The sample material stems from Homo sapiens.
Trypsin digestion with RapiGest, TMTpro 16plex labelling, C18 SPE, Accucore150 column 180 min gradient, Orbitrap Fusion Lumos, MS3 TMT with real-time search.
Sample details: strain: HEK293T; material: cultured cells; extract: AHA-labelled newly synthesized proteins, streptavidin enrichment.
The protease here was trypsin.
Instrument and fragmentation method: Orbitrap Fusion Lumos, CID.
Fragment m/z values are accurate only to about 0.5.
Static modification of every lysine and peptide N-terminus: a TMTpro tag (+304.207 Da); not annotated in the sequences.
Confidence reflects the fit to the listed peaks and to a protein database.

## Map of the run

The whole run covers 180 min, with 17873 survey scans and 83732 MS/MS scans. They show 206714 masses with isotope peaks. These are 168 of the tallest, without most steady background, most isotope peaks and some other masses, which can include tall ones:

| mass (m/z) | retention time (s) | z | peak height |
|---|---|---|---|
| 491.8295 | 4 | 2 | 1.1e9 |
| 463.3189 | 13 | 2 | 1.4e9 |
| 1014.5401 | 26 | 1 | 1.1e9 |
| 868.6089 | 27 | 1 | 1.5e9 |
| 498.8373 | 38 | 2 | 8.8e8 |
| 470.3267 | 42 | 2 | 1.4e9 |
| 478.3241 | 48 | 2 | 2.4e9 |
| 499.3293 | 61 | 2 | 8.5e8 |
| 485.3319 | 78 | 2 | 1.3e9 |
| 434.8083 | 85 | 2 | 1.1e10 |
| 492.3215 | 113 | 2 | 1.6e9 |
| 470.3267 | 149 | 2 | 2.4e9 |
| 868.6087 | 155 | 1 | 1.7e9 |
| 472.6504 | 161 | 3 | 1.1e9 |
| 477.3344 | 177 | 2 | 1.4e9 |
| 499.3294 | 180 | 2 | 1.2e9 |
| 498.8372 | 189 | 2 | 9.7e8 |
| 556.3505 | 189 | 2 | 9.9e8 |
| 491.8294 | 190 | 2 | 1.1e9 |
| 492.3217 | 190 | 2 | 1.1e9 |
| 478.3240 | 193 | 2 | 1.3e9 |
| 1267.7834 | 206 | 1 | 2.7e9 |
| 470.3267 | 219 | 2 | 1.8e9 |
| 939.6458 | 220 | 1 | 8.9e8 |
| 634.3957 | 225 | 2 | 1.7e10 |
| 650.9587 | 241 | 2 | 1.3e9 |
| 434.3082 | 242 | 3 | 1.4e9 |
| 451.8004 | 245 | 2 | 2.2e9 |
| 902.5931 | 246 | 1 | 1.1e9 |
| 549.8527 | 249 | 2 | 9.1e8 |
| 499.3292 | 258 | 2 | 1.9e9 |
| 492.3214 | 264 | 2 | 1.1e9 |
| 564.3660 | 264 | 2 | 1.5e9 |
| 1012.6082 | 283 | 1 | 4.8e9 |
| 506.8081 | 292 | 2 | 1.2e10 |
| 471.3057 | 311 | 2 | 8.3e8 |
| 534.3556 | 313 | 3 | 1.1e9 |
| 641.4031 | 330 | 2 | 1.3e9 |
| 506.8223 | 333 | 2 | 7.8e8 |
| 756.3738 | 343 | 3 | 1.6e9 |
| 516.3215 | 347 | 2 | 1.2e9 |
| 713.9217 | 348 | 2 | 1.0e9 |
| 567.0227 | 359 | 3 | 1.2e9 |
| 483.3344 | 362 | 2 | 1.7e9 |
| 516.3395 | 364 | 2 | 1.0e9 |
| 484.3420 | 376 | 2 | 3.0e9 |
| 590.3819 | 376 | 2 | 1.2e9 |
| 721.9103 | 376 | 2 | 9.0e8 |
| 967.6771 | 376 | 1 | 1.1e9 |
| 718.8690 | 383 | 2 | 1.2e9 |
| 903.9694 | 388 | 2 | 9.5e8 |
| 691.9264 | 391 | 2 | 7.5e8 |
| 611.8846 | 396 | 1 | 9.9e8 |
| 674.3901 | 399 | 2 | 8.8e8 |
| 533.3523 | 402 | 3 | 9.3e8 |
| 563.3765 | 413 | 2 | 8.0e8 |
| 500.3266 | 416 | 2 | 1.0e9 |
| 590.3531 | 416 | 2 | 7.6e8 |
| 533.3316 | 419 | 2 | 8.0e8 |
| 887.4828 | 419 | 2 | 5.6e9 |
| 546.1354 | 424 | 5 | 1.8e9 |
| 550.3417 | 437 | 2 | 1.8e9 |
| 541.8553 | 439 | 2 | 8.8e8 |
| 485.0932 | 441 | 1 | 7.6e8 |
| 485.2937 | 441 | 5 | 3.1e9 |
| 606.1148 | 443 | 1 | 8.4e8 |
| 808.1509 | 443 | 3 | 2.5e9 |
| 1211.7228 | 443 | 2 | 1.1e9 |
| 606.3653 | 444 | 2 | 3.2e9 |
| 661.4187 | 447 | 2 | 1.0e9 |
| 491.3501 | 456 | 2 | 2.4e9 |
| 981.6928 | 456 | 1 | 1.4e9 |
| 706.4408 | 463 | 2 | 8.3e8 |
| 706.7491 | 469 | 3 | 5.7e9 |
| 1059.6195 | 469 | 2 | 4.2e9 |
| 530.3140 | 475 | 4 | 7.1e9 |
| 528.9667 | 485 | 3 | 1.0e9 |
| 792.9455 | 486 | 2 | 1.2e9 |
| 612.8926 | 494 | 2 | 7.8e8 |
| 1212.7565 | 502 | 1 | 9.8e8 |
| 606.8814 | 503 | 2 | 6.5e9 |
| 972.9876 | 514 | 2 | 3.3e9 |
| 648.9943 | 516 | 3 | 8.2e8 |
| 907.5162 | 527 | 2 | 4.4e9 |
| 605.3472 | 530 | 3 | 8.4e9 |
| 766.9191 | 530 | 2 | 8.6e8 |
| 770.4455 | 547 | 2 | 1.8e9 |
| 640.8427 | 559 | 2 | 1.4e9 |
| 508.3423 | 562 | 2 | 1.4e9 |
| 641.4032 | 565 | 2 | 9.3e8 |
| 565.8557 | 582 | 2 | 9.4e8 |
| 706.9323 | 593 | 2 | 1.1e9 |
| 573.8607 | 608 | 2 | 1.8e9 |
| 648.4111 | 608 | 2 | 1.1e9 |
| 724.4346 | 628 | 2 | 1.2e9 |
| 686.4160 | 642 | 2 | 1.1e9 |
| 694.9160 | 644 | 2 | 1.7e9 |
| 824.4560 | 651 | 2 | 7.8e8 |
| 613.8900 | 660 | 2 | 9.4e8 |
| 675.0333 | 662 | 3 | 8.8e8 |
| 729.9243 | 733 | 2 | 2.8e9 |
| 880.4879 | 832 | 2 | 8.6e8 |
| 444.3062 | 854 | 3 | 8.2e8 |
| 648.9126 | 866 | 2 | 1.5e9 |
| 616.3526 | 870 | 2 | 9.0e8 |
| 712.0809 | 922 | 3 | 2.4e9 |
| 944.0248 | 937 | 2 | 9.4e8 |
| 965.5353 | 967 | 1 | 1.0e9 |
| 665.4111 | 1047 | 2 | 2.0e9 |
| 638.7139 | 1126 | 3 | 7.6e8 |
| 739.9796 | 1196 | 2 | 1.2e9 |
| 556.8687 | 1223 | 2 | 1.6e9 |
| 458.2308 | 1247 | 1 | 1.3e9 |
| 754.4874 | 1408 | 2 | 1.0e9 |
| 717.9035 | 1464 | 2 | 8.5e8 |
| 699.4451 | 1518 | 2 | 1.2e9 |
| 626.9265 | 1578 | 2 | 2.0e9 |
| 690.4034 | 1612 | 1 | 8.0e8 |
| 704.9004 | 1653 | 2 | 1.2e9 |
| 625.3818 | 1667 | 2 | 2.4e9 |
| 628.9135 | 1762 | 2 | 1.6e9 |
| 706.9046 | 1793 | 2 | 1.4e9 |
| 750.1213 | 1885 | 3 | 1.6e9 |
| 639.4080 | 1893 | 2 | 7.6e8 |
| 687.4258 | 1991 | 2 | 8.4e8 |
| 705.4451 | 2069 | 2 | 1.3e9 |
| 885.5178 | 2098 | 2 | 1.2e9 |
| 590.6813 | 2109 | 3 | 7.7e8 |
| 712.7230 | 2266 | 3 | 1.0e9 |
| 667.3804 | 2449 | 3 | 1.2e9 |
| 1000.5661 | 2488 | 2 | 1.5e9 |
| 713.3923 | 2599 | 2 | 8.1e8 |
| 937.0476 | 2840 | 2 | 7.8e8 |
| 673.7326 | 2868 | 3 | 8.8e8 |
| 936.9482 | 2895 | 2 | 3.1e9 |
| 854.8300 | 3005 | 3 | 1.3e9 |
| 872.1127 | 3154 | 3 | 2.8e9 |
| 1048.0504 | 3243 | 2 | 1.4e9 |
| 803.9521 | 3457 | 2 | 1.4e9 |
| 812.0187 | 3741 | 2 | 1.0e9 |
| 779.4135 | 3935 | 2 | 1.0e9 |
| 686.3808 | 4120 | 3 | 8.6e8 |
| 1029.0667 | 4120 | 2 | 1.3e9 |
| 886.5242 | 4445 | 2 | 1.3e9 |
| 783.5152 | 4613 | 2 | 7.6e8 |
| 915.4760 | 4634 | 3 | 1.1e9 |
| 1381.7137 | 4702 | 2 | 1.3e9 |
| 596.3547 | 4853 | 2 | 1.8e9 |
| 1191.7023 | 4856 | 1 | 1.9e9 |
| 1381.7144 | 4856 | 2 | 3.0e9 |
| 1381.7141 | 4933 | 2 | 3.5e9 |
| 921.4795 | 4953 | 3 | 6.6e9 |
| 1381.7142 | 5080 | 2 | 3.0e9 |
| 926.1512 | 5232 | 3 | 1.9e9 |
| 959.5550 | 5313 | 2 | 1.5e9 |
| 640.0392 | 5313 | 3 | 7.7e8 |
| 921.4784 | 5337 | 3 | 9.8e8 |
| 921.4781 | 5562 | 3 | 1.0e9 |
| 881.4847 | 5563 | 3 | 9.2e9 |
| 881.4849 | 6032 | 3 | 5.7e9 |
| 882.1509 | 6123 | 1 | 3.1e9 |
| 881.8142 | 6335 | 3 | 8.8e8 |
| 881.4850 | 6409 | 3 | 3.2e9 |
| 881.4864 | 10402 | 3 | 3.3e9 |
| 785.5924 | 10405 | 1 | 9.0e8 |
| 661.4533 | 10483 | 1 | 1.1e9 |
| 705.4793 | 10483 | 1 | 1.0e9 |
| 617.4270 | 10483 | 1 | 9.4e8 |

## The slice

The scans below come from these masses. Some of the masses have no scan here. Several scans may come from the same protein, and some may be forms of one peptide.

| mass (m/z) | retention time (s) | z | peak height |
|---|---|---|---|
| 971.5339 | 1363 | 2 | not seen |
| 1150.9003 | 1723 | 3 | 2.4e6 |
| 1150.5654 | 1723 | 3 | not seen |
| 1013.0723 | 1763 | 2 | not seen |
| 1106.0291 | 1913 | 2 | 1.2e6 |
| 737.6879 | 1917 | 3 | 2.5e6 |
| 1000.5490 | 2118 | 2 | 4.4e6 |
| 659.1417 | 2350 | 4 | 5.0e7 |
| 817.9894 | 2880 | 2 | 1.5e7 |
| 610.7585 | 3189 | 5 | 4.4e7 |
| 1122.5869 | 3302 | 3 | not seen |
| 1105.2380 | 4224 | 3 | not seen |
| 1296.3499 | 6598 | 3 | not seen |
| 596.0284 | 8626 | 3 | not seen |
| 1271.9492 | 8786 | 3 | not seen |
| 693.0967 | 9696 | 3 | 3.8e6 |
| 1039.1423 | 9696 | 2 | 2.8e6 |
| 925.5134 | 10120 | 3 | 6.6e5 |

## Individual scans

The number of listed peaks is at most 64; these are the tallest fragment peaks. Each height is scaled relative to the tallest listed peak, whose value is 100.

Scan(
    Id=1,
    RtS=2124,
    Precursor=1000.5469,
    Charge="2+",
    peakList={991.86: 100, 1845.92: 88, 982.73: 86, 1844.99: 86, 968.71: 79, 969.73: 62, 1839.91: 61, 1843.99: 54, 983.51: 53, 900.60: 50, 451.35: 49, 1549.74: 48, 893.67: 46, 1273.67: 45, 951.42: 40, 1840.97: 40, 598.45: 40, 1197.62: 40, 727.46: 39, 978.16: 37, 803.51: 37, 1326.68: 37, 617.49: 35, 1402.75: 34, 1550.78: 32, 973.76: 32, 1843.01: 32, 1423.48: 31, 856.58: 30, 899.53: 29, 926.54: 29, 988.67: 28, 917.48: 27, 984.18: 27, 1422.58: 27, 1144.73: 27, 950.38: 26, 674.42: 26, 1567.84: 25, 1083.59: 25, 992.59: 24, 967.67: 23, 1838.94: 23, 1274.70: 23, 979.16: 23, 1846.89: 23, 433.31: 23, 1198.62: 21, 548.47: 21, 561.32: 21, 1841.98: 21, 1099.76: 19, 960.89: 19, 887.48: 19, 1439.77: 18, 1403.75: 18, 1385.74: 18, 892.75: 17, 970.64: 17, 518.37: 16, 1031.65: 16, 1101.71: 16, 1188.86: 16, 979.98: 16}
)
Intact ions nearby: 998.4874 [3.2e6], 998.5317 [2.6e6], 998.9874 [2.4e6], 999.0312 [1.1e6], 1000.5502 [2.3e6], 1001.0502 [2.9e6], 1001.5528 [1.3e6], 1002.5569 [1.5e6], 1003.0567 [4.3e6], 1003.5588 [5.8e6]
Best hit: QQLENNLEEFK
Reliability: 99%
From: Centromere protein F (CENPF, P49454)
Fragment ions: 433.31 (b1), 451.35 (y1), 561.32 (b2), 598.45 (y2), 674.42 (b3), 727.46 (y3), 803.51 (b4), 856.58 (y4), 899.53 (b5-H2O), 917.48 (b5), 991.86 (prec-H2O++), 1031.65 (b6), 1083.59 (y6), 1144.73 (b7), 1197.62 (y7), 1198.62 (y7 isotope), 1273.67 (b8), 1274.70 (b8 isotope), 1326.68 (y8), 1385.74 (b9-NH3), 1402.75 (b9), 1403.75 (b9 isotope), 1439.77 (y9), 1549.74 (b10), 1550.78 (b10 isotope), 1567.84 (y10)

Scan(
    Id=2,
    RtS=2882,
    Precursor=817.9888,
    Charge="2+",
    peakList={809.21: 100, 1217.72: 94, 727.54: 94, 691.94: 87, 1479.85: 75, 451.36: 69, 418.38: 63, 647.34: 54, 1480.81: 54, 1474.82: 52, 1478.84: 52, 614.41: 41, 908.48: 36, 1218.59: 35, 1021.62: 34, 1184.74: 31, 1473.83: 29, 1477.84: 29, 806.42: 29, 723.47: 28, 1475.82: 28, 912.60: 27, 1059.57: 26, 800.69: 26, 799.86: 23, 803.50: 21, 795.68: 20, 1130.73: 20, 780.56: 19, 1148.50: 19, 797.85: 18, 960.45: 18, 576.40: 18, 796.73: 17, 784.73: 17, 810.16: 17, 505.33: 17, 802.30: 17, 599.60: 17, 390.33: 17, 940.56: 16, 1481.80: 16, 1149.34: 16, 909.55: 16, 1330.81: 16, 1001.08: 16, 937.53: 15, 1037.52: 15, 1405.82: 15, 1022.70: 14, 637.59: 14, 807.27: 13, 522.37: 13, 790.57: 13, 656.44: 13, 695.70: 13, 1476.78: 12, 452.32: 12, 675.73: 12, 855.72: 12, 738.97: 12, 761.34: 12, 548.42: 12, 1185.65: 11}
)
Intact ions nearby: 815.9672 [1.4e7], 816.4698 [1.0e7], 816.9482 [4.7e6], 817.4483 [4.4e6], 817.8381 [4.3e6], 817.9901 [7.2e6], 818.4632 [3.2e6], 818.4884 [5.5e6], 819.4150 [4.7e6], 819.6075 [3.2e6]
Best hit: LSAFGQIYK
Reliability: 99%
From: Spermatid perinuclear RNA-binding protein (STRBP, Q96SI9)
Fragment ions: 390.33 (a1), 418.38 (b1), 451.36 (y1), 452.32 (y1 isotope), 505.33 (b2), 548.42 (a3), 576.40 (b3), 614.41 (y2), 723.47 (b4), 727.54 (y3), 780.56 (b5), 809.21 (prec-H2O++), 908.48 (b6), 909.55 (b6 isotope), 912.60 (y5), 1021.62 (b7), 1022.70 (b7 isotope), 1059.57 (y6), 1130.73 (y7), 1184.74 (b8), 1185.65 (b8 isotope), 1217.72 (y8), 1218.59 (y8 isotope)

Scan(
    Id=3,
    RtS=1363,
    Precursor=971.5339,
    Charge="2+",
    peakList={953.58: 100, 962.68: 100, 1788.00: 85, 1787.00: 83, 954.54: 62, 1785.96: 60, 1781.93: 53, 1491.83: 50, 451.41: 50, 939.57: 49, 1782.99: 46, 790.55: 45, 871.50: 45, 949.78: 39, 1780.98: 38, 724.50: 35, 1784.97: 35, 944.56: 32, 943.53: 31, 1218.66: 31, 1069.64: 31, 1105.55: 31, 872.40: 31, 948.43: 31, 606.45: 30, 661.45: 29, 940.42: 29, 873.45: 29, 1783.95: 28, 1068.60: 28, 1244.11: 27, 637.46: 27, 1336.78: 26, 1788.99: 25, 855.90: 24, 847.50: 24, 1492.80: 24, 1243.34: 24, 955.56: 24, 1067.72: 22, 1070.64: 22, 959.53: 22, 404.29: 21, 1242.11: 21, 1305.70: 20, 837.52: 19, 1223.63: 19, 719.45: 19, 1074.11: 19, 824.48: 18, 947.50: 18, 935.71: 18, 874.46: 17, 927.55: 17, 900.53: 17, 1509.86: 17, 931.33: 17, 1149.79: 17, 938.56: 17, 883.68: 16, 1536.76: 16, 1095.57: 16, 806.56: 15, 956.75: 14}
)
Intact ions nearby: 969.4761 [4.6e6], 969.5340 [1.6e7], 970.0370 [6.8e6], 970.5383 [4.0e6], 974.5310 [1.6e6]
Best hit: TAELQEELSGEK
Reliability: 99%
From: Centromere protein F (CENPF, P49454)
Fragment ions: 451.41 (y1), 606.45 (b3), 637.46 (y3), 719.45 (b4), 724.50 (y4), 837.52 (y5), 847.50 (b5), 959.53 (b6-NH3), 962.68 (prec-H2O++), 1095.57 (y7), 1105.55 (b7), 1218.66 (b8), 1223.63 (y8), 1305.70 (b9), 1336.78 (y9), 1491.83 (b11), 1492.80 (b11 isotope), 1536.76 (y11)

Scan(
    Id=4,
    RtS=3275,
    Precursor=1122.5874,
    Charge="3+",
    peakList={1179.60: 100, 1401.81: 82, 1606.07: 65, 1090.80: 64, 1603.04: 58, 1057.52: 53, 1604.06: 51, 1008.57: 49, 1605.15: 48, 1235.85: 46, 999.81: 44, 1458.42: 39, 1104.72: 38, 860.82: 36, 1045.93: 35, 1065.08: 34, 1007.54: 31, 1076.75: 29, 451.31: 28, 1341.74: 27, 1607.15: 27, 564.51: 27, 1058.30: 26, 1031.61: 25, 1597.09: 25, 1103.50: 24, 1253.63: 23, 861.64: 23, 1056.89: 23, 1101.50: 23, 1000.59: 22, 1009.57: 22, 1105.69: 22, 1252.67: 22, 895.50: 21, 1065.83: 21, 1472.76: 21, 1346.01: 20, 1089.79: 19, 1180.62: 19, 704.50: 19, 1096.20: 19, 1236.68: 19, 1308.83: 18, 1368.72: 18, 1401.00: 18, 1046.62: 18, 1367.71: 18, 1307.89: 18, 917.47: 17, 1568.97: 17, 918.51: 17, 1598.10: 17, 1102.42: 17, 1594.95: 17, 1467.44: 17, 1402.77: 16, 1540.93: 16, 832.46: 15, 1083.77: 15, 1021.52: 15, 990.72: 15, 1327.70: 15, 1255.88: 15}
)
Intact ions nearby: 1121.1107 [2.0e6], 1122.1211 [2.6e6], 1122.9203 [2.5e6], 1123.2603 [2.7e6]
Best hit: QLENLEQ[Deamidated]QKYDDEDISEDIK
Reliability: 65%
Other possibilities: QLENLEQQ[Deamidated]KYDDEDISEDIK, 20%; QLEN[Deamidated]LEQQKYDDEDISEDIK, 10%
The site of the modification is ambiguous.
From: V-type proton ATPase subunit H (ATP6V1H, Q9UI12)
Fragment ions for the first candidate: 451.31 (y1), 564.51 (y2), 860.82 (b9++), 895.50 (y5), 999.81 (b11++), 1008.57 (y6), 1009.57 (y6 isotope), 1031.61 (b6), 1057.52 (b12++), 1103.50 (y13++), 1179.60 (b14++), 1252.67 (y8), 1346.01 (y17++), 1367.71 (y9), 1368.72 (y9 isotope), 1401.81 (b18++), 1458.42 (b19++), 1467.44 (y19++)

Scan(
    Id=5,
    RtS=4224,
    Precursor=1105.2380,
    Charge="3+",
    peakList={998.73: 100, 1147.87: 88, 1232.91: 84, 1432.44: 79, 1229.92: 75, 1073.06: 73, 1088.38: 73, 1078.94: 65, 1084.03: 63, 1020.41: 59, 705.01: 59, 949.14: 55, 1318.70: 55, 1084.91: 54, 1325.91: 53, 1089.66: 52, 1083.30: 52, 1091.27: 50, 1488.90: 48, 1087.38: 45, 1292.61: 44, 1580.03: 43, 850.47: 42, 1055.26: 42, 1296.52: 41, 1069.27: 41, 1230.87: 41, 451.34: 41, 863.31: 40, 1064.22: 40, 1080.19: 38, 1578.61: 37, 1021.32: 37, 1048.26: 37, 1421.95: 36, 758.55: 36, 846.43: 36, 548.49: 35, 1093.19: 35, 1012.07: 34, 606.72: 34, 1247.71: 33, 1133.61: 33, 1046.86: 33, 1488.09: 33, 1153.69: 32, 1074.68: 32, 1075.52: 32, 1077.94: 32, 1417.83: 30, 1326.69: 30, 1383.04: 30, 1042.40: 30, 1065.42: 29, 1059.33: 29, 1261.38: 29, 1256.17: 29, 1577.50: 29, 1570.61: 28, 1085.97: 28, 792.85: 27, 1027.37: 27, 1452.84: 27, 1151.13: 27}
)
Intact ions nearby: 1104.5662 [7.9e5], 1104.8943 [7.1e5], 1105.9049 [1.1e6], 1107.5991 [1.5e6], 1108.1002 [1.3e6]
Best hit: SHSTEPGLVLTLGQGDVGQLGLGENVM[Oxidation]ER
Reliability: 99%
From: Regulator of chromosome condensation (RCC1, P18754)
Fragment ions: 451.34 (y3), 846.43 (b5), 850.47 (y7), 863.31 (b14++), 949.14 (b16++), 998.73 (b17++), 1020.41 (y9), 1021.32 (y9 isotope), 1027.37 (b18++), 1091.27 (b19++), 1133.61 (y10), 1147.87 (b20++), 1232.91 (b22++), 1261.38 (b23++), 1318.70 (y12), 1325.91 (b24++ or b10), 1383.04 (b25++), 1417.83 (y13), 1432.44 (b26++), 1452.84 (y28-H2O++), 1570.61 (b28++)

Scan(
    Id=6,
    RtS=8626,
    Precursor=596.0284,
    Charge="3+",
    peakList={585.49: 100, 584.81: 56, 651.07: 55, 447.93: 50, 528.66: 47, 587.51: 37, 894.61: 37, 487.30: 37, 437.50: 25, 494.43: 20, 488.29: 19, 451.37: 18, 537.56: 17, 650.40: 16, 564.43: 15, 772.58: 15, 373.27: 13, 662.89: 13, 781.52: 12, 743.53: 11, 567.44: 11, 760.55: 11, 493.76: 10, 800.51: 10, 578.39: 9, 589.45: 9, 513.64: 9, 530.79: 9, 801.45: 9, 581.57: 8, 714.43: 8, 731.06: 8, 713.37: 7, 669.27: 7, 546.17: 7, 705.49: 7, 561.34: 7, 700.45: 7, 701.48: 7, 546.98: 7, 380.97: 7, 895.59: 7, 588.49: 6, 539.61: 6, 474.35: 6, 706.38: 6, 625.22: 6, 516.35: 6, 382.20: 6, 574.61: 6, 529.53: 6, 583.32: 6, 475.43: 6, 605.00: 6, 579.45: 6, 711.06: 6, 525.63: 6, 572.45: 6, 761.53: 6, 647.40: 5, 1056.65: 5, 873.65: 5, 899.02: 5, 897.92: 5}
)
Best hit: VNELLLSILNPTR
Reliability: 90%
From: Protein zer-1 homolog (ZER1, Q7Z7L7)
Fragment ions: 373.27 (y3), 437.50 (b5++), 487.30 (y4), 493.76 (b6++), 528.66 (b7-H2O++), 537.56 (b7++), 583.32 (y5-NH3), 584.81 (b8-H2O++), 647.40 (b3), 650.40 (b9++), 713.37 (y6), 743.53 (b4-NH3), 760.55 (b4), 761.53 (b4 isotope), 800.51 (y7), 873.65 (b5)

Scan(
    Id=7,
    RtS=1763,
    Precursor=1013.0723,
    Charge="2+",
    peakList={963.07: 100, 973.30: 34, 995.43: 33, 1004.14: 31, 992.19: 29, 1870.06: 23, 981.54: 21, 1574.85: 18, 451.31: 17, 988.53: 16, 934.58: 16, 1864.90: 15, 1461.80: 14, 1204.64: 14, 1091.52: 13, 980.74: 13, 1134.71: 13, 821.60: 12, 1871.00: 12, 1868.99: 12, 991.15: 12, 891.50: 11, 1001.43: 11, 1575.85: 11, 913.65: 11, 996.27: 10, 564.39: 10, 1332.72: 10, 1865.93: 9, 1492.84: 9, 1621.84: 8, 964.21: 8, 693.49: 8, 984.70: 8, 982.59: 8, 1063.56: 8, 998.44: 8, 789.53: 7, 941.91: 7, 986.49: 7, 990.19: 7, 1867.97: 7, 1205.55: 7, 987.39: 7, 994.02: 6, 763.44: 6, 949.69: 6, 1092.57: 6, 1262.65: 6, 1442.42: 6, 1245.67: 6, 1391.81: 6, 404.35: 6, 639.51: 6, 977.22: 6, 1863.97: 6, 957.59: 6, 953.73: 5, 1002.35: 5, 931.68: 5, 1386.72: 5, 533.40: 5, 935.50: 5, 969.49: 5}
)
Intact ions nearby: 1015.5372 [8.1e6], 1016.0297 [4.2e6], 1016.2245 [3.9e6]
Best hit: VETEQAEIQELK
Reliability: 99%
From: Centromere protein F (CENPF, P49454)
Fragment ions: 404.35 (b1), 451.31 (y1), 533.40 (b2), 564.39 (y2), 693.49 (y3), 763.44 (b4), 821.60 (y4), 891.50 (b5), 934.58 (y5), 935.50 (y5 isotope), 1004.14 (prec-H2O++), 1091.52 (b7), 1092.57 (b7 isotope), 1134.71 (y7), 1204.64 (b8), 1205.55 (b8 isotope), 1245.67 (y8-NH3), 1262.65 (y8), 1332.72 (b9), 1391.81 (y9), 1461.80 (b10), 1492.84 (y10), 1574.85 (b11), 1575.85 (b11 isotope), 1621.84 (y11)

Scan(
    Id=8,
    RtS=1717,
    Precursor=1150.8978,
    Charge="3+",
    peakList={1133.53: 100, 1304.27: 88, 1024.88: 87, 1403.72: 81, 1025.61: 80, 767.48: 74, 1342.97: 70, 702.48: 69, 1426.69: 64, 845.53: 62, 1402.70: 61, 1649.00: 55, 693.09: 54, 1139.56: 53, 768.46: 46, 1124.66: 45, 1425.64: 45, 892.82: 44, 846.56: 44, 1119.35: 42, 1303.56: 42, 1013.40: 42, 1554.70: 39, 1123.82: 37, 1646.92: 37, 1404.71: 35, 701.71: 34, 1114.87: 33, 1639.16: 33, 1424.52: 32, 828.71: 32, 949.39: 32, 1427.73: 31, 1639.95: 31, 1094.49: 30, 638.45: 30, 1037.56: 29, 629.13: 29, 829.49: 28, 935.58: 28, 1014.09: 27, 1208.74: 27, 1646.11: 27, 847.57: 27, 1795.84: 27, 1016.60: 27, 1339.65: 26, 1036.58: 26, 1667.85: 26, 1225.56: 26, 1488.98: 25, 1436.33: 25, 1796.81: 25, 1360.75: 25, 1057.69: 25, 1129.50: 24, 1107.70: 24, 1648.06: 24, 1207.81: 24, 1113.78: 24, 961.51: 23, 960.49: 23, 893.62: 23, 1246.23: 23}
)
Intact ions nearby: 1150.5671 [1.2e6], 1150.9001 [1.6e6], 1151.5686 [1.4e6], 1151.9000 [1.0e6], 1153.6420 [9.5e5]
Best hit: FEGEPATHTQPGVQLQSNTYDLQ[Deamidated]ESNVR
Reliability: 50%
Other possibilities: FEGEPATHTQPGVQLQSNTYDLQESN[Deamidated]VR, 15%; FEGEPATHTQPGVQLQSN[Deamidated]TYDLQESNVR, 10%; FEGEPATHTQPGVQLQ[Deamidated]SNTYDLQESNVR, 5%; something unlisted, 20%
The site of the modification is ambiguous.
From: Septin-6 (SEPTIN6, Q14141), if the peptide is right
Fragment ions for the first candidate: 638.45 (b3), 767.48 (b4), 768.46 (b4 isotope), 828.71 (b13++), 892.82 (b14++), 935.58 (b6), 949.39 (b15++), 961.51 (y8), 1013.40 (b16++), 1024.88 (y18++), 1036.58 (b7), 1107.70 (y9-NH3), 1113.78 (b18++), 1124.66 (y9), 1139.56 (y20++), 1225.56 (y10), 1303.56 (b21++), 1339.65 (y11), 1342.97 (y24++), 1402.70 (b10), 1424.52 (b23++), 1426.69 (y12), 1427.73 (y12 isotope), 1488.98 (b24++), 1554.70 (y13), 1639.16 (b27++), 1667.85 (y14), 1795.84 (y15), 1796.81 (y15 isotope)

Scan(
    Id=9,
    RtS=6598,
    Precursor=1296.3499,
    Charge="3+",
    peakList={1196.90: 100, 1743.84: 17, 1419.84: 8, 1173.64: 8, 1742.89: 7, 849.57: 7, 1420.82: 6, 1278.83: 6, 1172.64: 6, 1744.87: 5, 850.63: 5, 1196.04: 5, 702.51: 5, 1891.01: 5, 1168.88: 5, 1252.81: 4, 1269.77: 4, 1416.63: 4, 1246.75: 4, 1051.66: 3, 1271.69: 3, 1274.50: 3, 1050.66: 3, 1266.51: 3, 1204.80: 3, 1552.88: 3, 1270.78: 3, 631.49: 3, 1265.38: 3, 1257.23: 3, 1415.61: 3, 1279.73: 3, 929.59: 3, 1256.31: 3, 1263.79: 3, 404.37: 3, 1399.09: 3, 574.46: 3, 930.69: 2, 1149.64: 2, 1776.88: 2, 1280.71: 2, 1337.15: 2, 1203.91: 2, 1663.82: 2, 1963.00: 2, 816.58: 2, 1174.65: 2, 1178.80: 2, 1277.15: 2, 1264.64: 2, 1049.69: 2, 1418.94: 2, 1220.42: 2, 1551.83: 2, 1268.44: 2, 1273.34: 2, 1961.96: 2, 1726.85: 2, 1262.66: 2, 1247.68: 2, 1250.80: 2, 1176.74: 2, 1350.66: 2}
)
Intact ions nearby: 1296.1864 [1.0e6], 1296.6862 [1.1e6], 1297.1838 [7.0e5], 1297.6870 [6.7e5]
Best hit: GAFVGATAAPGYIAPGYGTPYGYSTAAPAYGLPK via the M+1 peak
Reliability: 60%
Other possibilities: VLQGDLVMNVYRDGAWGAFRHFLLEEDK, 5%; something unlisted, 35%
More than one peptide fits the precursor and some of the fragments.
From: Spermatid perinuclear RNA-binding protein (STRBP, Q96SI9), if the peptide is right
Fragment ions for the first candidate: 1049.69 (y7), 1050.66 (b9), 1172.64 (b22++), 1173.64 (y9-H2O), 1203.91 (y21++), 1204.80 (b11), 1418.94 (y25++), 1551.83 (b14)

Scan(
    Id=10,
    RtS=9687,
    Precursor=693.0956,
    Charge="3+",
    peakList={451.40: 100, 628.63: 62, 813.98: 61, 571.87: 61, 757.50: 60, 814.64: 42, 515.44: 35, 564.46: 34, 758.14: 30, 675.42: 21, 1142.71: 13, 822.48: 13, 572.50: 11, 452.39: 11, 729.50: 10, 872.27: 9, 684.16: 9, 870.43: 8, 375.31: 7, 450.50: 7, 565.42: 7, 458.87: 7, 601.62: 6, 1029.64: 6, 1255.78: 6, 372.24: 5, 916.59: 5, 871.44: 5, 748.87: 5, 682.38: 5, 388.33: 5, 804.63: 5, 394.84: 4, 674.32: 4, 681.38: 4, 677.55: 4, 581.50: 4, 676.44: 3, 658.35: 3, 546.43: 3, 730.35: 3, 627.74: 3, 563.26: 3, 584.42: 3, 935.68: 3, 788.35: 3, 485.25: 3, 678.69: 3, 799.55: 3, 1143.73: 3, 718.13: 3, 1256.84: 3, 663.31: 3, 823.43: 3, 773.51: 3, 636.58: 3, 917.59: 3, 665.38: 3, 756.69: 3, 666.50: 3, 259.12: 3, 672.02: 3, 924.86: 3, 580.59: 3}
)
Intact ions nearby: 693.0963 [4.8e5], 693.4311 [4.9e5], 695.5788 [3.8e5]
Best hit: LAGELQLLLEEIK
Reliability: 99%
From: Centromere protein F (CENPF, P49454)
Fragment ions: 451.40 (y1), 452.39 (y1 isotope), 458.87 (b6++), 515.44 (b7++), 564.46 (y2), 565.42 (y2 isotope), 571.87 (b8++), 581.50 (y7++), 628.63 (b9++), 675.42 (b4), 684.16 (b10-H2O++), 757.50 (b11++), 813.98 (b12++), 822.48 (y4), 823.43 (y4 isotope), 916.59 (b6), 935.68 (y5), 1029.64 (b7), 1142.71 (b8), 1255.78 (b9), 1256.84 (b9 isotope)

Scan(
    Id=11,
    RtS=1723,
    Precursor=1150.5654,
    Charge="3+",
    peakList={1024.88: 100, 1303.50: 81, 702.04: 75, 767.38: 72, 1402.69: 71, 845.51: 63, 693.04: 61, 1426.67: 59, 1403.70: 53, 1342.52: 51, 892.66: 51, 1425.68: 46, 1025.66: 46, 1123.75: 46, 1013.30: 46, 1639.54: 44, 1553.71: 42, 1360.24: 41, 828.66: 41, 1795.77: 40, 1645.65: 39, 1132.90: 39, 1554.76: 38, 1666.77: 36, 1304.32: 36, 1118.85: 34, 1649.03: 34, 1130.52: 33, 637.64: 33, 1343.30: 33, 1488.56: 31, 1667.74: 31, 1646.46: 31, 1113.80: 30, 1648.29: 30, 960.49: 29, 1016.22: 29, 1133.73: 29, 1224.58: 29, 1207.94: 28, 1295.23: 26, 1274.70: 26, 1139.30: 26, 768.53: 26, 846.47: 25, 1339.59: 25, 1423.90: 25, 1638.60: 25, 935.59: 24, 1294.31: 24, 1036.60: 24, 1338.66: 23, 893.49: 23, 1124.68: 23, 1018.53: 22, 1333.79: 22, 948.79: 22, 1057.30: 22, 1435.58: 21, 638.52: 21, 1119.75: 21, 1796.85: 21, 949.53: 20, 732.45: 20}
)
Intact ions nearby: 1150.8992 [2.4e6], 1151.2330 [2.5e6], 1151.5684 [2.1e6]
Best hit: FEGEPATHTQPGVQLQSNTYDLQESNVR
Reliability: 99%
From: Septin-6 (SEPTIN6, Q14141)
Fragment ions: 702.04 (b10++), 732.45 (y6), 767.38 (b4), 768.53 (b4 isotope), 828.66 (b13++), 845.51 (y7), 892.66 (b14++), 935.59 (b6), 960.49 (y8), 1013.30 (b16++), 1018.53 (b7-H2O), 1024.88 (y18++), 1036.60 (b7), 1113.80 (b18++), 1139.30 (y20++), 1207.94 (y21++), 1224.58 (y10), 1274.70 (b9), 1303.50 (b21++), 1338.66 (y11), 1342.52 (y24++), 1402.69 (b10), 1403.70 (b10 isotope), 1423.90 (b23++), 1425.68 (y12), 1435.58 (y26++), 1488.56 (b24++), 1553.71 (y13), 1554.76 (y13 isotope), 1638.60 (b27++), 1666.77 (y14), 1667.74 (y14 isotope)

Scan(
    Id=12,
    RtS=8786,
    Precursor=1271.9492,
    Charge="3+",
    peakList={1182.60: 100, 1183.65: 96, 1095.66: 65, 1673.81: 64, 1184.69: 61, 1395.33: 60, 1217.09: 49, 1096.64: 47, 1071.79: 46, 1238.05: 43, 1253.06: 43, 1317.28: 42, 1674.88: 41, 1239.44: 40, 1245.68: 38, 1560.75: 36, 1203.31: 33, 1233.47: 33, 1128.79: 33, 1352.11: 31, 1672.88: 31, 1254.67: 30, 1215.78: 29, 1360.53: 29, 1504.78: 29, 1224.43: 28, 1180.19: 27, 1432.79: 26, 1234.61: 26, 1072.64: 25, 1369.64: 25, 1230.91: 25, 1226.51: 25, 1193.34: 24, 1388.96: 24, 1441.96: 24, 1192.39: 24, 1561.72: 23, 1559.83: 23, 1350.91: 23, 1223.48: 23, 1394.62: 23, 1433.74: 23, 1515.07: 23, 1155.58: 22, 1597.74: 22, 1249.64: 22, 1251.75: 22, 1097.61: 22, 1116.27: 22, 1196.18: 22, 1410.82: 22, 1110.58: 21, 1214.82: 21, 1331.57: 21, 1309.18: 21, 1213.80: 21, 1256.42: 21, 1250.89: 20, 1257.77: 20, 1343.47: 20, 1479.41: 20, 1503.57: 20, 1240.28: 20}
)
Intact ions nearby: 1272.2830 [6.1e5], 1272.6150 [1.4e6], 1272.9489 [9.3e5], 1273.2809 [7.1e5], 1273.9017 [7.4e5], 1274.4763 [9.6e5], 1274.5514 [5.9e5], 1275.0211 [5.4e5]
Best hit: VFAWGMGTNYQLGTGQDEDAWSPVEMMGK
Reliability: 60%
Other possibilities: something unlisted, 40%
From: Regulator of chromosome condensation (RCC1, P18754), if the peptide is right
Fragment ions: 1071.79 (y17++), 1095.66 (y7), 1096.64 (y7 isotope), 1182.60 (y8), 1192.39 (y19++), 1559.83 (b11), 1672.88 (b12)

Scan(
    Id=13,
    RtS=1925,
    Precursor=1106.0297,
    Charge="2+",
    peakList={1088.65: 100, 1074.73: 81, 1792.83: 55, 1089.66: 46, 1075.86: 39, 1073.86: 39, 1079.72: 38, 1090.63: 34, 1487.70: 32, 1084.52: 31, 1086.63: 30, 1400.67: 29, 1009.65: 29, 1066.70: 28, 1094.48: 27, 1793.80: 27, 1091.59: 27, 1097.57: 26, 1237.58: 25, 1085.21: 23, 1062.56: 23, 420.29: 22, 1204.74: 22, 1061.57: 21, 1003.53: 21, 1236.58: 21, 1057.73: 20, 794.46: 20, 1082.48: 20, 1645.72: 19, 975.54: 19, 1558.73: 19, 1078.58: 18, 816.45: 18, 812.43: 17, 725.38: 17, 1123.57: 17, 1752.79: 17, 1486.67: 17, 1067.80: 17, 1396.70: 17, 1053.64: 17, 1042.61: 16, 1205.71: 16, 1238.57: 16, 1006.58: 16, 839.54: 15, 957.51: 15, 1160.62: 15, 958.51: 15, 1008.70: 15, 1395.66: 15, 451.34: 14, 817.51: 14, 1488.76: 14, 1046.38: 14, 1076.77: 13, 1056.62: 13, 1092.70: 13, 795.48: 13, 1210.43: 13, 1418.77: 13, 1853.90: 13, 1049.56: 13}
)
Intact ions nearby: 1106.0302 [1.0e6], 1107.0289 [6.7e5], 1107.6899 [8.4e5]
Best hit: DFSASYFSGEQEVTPSR
Reliability: 90%
From: Centromere protein F (CENPF, P49454)
Fragment ions: 420.29 (b1), 725.38 (b4), 794.46 (b5-H2O), 812.43 (b5), 816.45 (y7), 957.51 (b6-H2O), 975.54 (b6), 1094.48 (a7), 1236.58 (y11), 1395.66 (b10), 1486.67 (y13)

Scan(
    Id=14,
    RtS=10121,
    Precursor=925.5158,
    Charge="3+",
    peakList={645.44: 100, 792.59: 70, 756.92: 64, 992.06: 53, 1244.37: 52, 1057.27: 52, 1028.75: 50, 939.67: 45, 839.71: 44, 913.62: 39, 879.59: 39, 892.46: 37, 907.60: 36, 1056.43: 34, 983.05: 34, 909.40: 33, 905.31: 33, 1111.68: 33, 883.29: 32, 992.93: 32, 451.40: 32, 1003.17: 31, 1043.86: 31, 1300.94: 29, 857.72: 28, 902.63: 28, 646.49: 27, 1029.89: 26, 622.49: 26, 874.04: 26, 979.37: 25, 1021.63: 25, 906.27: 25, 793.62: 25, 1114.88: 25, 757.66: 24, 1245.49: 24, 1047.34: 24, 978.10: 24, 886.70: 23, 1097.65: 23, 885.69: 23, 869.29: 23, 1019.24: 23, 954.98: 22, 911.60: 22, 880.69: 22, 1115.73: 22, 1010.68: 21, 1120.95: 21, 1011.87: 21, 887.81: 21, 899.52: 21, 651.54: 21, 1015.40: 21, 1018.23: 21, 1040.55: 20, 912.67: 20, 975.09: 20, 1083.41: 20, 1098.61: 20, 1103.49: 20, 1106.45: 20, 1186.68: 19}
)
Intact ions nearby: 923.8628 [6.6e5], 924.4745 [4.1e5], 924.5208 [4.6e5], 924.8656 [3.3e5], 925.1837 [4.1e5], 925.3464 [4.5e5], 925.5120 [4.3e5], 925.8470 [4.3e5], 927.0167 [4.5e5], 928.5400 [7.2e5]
Best hit: LGLANGVVSAGSSIFSMSFPFLIR
Reliability: 90%
From: Monocarboxylate transporter 8 (SLC16A2, P36021)
Fragment ions: 645.44 (y5), 646.49 (y5 isotope), 792.59 (y6), 793.62 (y6 isotope), 839.71 (b15++), 874.04 (y16++ or b16-H2O++), 879.59 (y7), 880.69 (y7 isotope), 883.29 (b16++), 911.60 (b7-H2O), 939.67 (b17-H2O++), 983.05 (b18-H2O++), 992.06 (b18++), 1010.68 (y8 or b8-H2O), 1028.75 (b8), 1029.89 (b8 isotope), 1097.65 (y9), 1098.61 (y9 isotope), 1186.68 (b10), 1244.37 (b22++), 1300.94 (b23++)

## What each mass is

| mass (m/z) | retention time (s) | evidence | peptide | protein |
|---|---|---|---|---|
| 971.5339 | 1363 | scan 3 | TAELQEELSGEK | CENPF |
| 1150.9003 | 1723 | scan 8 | FEGEPATHTQPGVQLQSNTYDLQ[Deamidated]ESNVR (uncertain) | SEPTIN6, if the peptide is right |
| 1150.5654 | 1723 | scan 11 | FEGEPATHTQPGVQLQSNTYDLQESNVR | SEPTIN6 |
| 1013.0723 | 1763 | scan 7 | VETEQAEIQELK | CENPF |
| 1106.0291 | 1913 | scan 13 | DFSASYFSGEQEVTPSR | CENPF |
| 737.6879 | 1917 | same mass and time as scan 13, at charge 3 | DFSASYFSGEQEVTPSR | CENPF |
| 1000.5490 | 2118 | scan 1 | QQLENNLEEFK | CENPF |
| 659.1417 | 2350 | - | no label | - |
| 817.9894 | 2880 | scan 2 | LSAFGQIYK | STRBP |
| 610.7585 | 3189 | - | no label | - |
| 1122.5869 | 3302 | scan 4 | QLENLEQ[Deamidated]QKYDDEDISEDIK (site uncertain) | ATP6V1H |
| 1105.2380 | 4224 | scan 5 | SHSTEPGLVLTLGQGDVGQLGLGENVM[Oxidation]ER | RCC1 |
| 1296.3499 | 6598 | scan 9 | GAFVGATAAPGYIAPGYGTPYGYSTAAPAYGLPK via the M+1 peak (uncertain) | STRBP, if the peptide is right |
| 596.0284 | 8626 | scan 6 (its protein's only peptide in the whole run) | VNELLLSILNPTR | ZER1 (rests on one peptide) |
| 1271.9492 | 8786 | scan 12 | VFAWGMGTNYQLGTGQDEDAWSPVEMMGK (uncertain) | RCC1, if the peptide is right |
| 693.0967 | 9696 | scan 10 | LAGELQLLLEEIK | CENPF |
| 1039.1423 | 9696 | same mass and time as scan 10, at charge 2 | LAGELQLLLEEIK | CENPF |
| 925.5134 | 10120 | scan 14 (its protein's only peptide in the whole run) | LGLANGVVSAGSSIFSMSFPFLIR | SLC16A2 (rests on one peptide) |

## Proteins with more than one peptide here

- Scans 1, 3, 7, 10 and 13: 5 peptides of Centromere protein F (CENPF, P49454). These scans cover residues 240-256, 447-457, 920-931, 2632-2643 and 2646-2658 of its 3114 residues.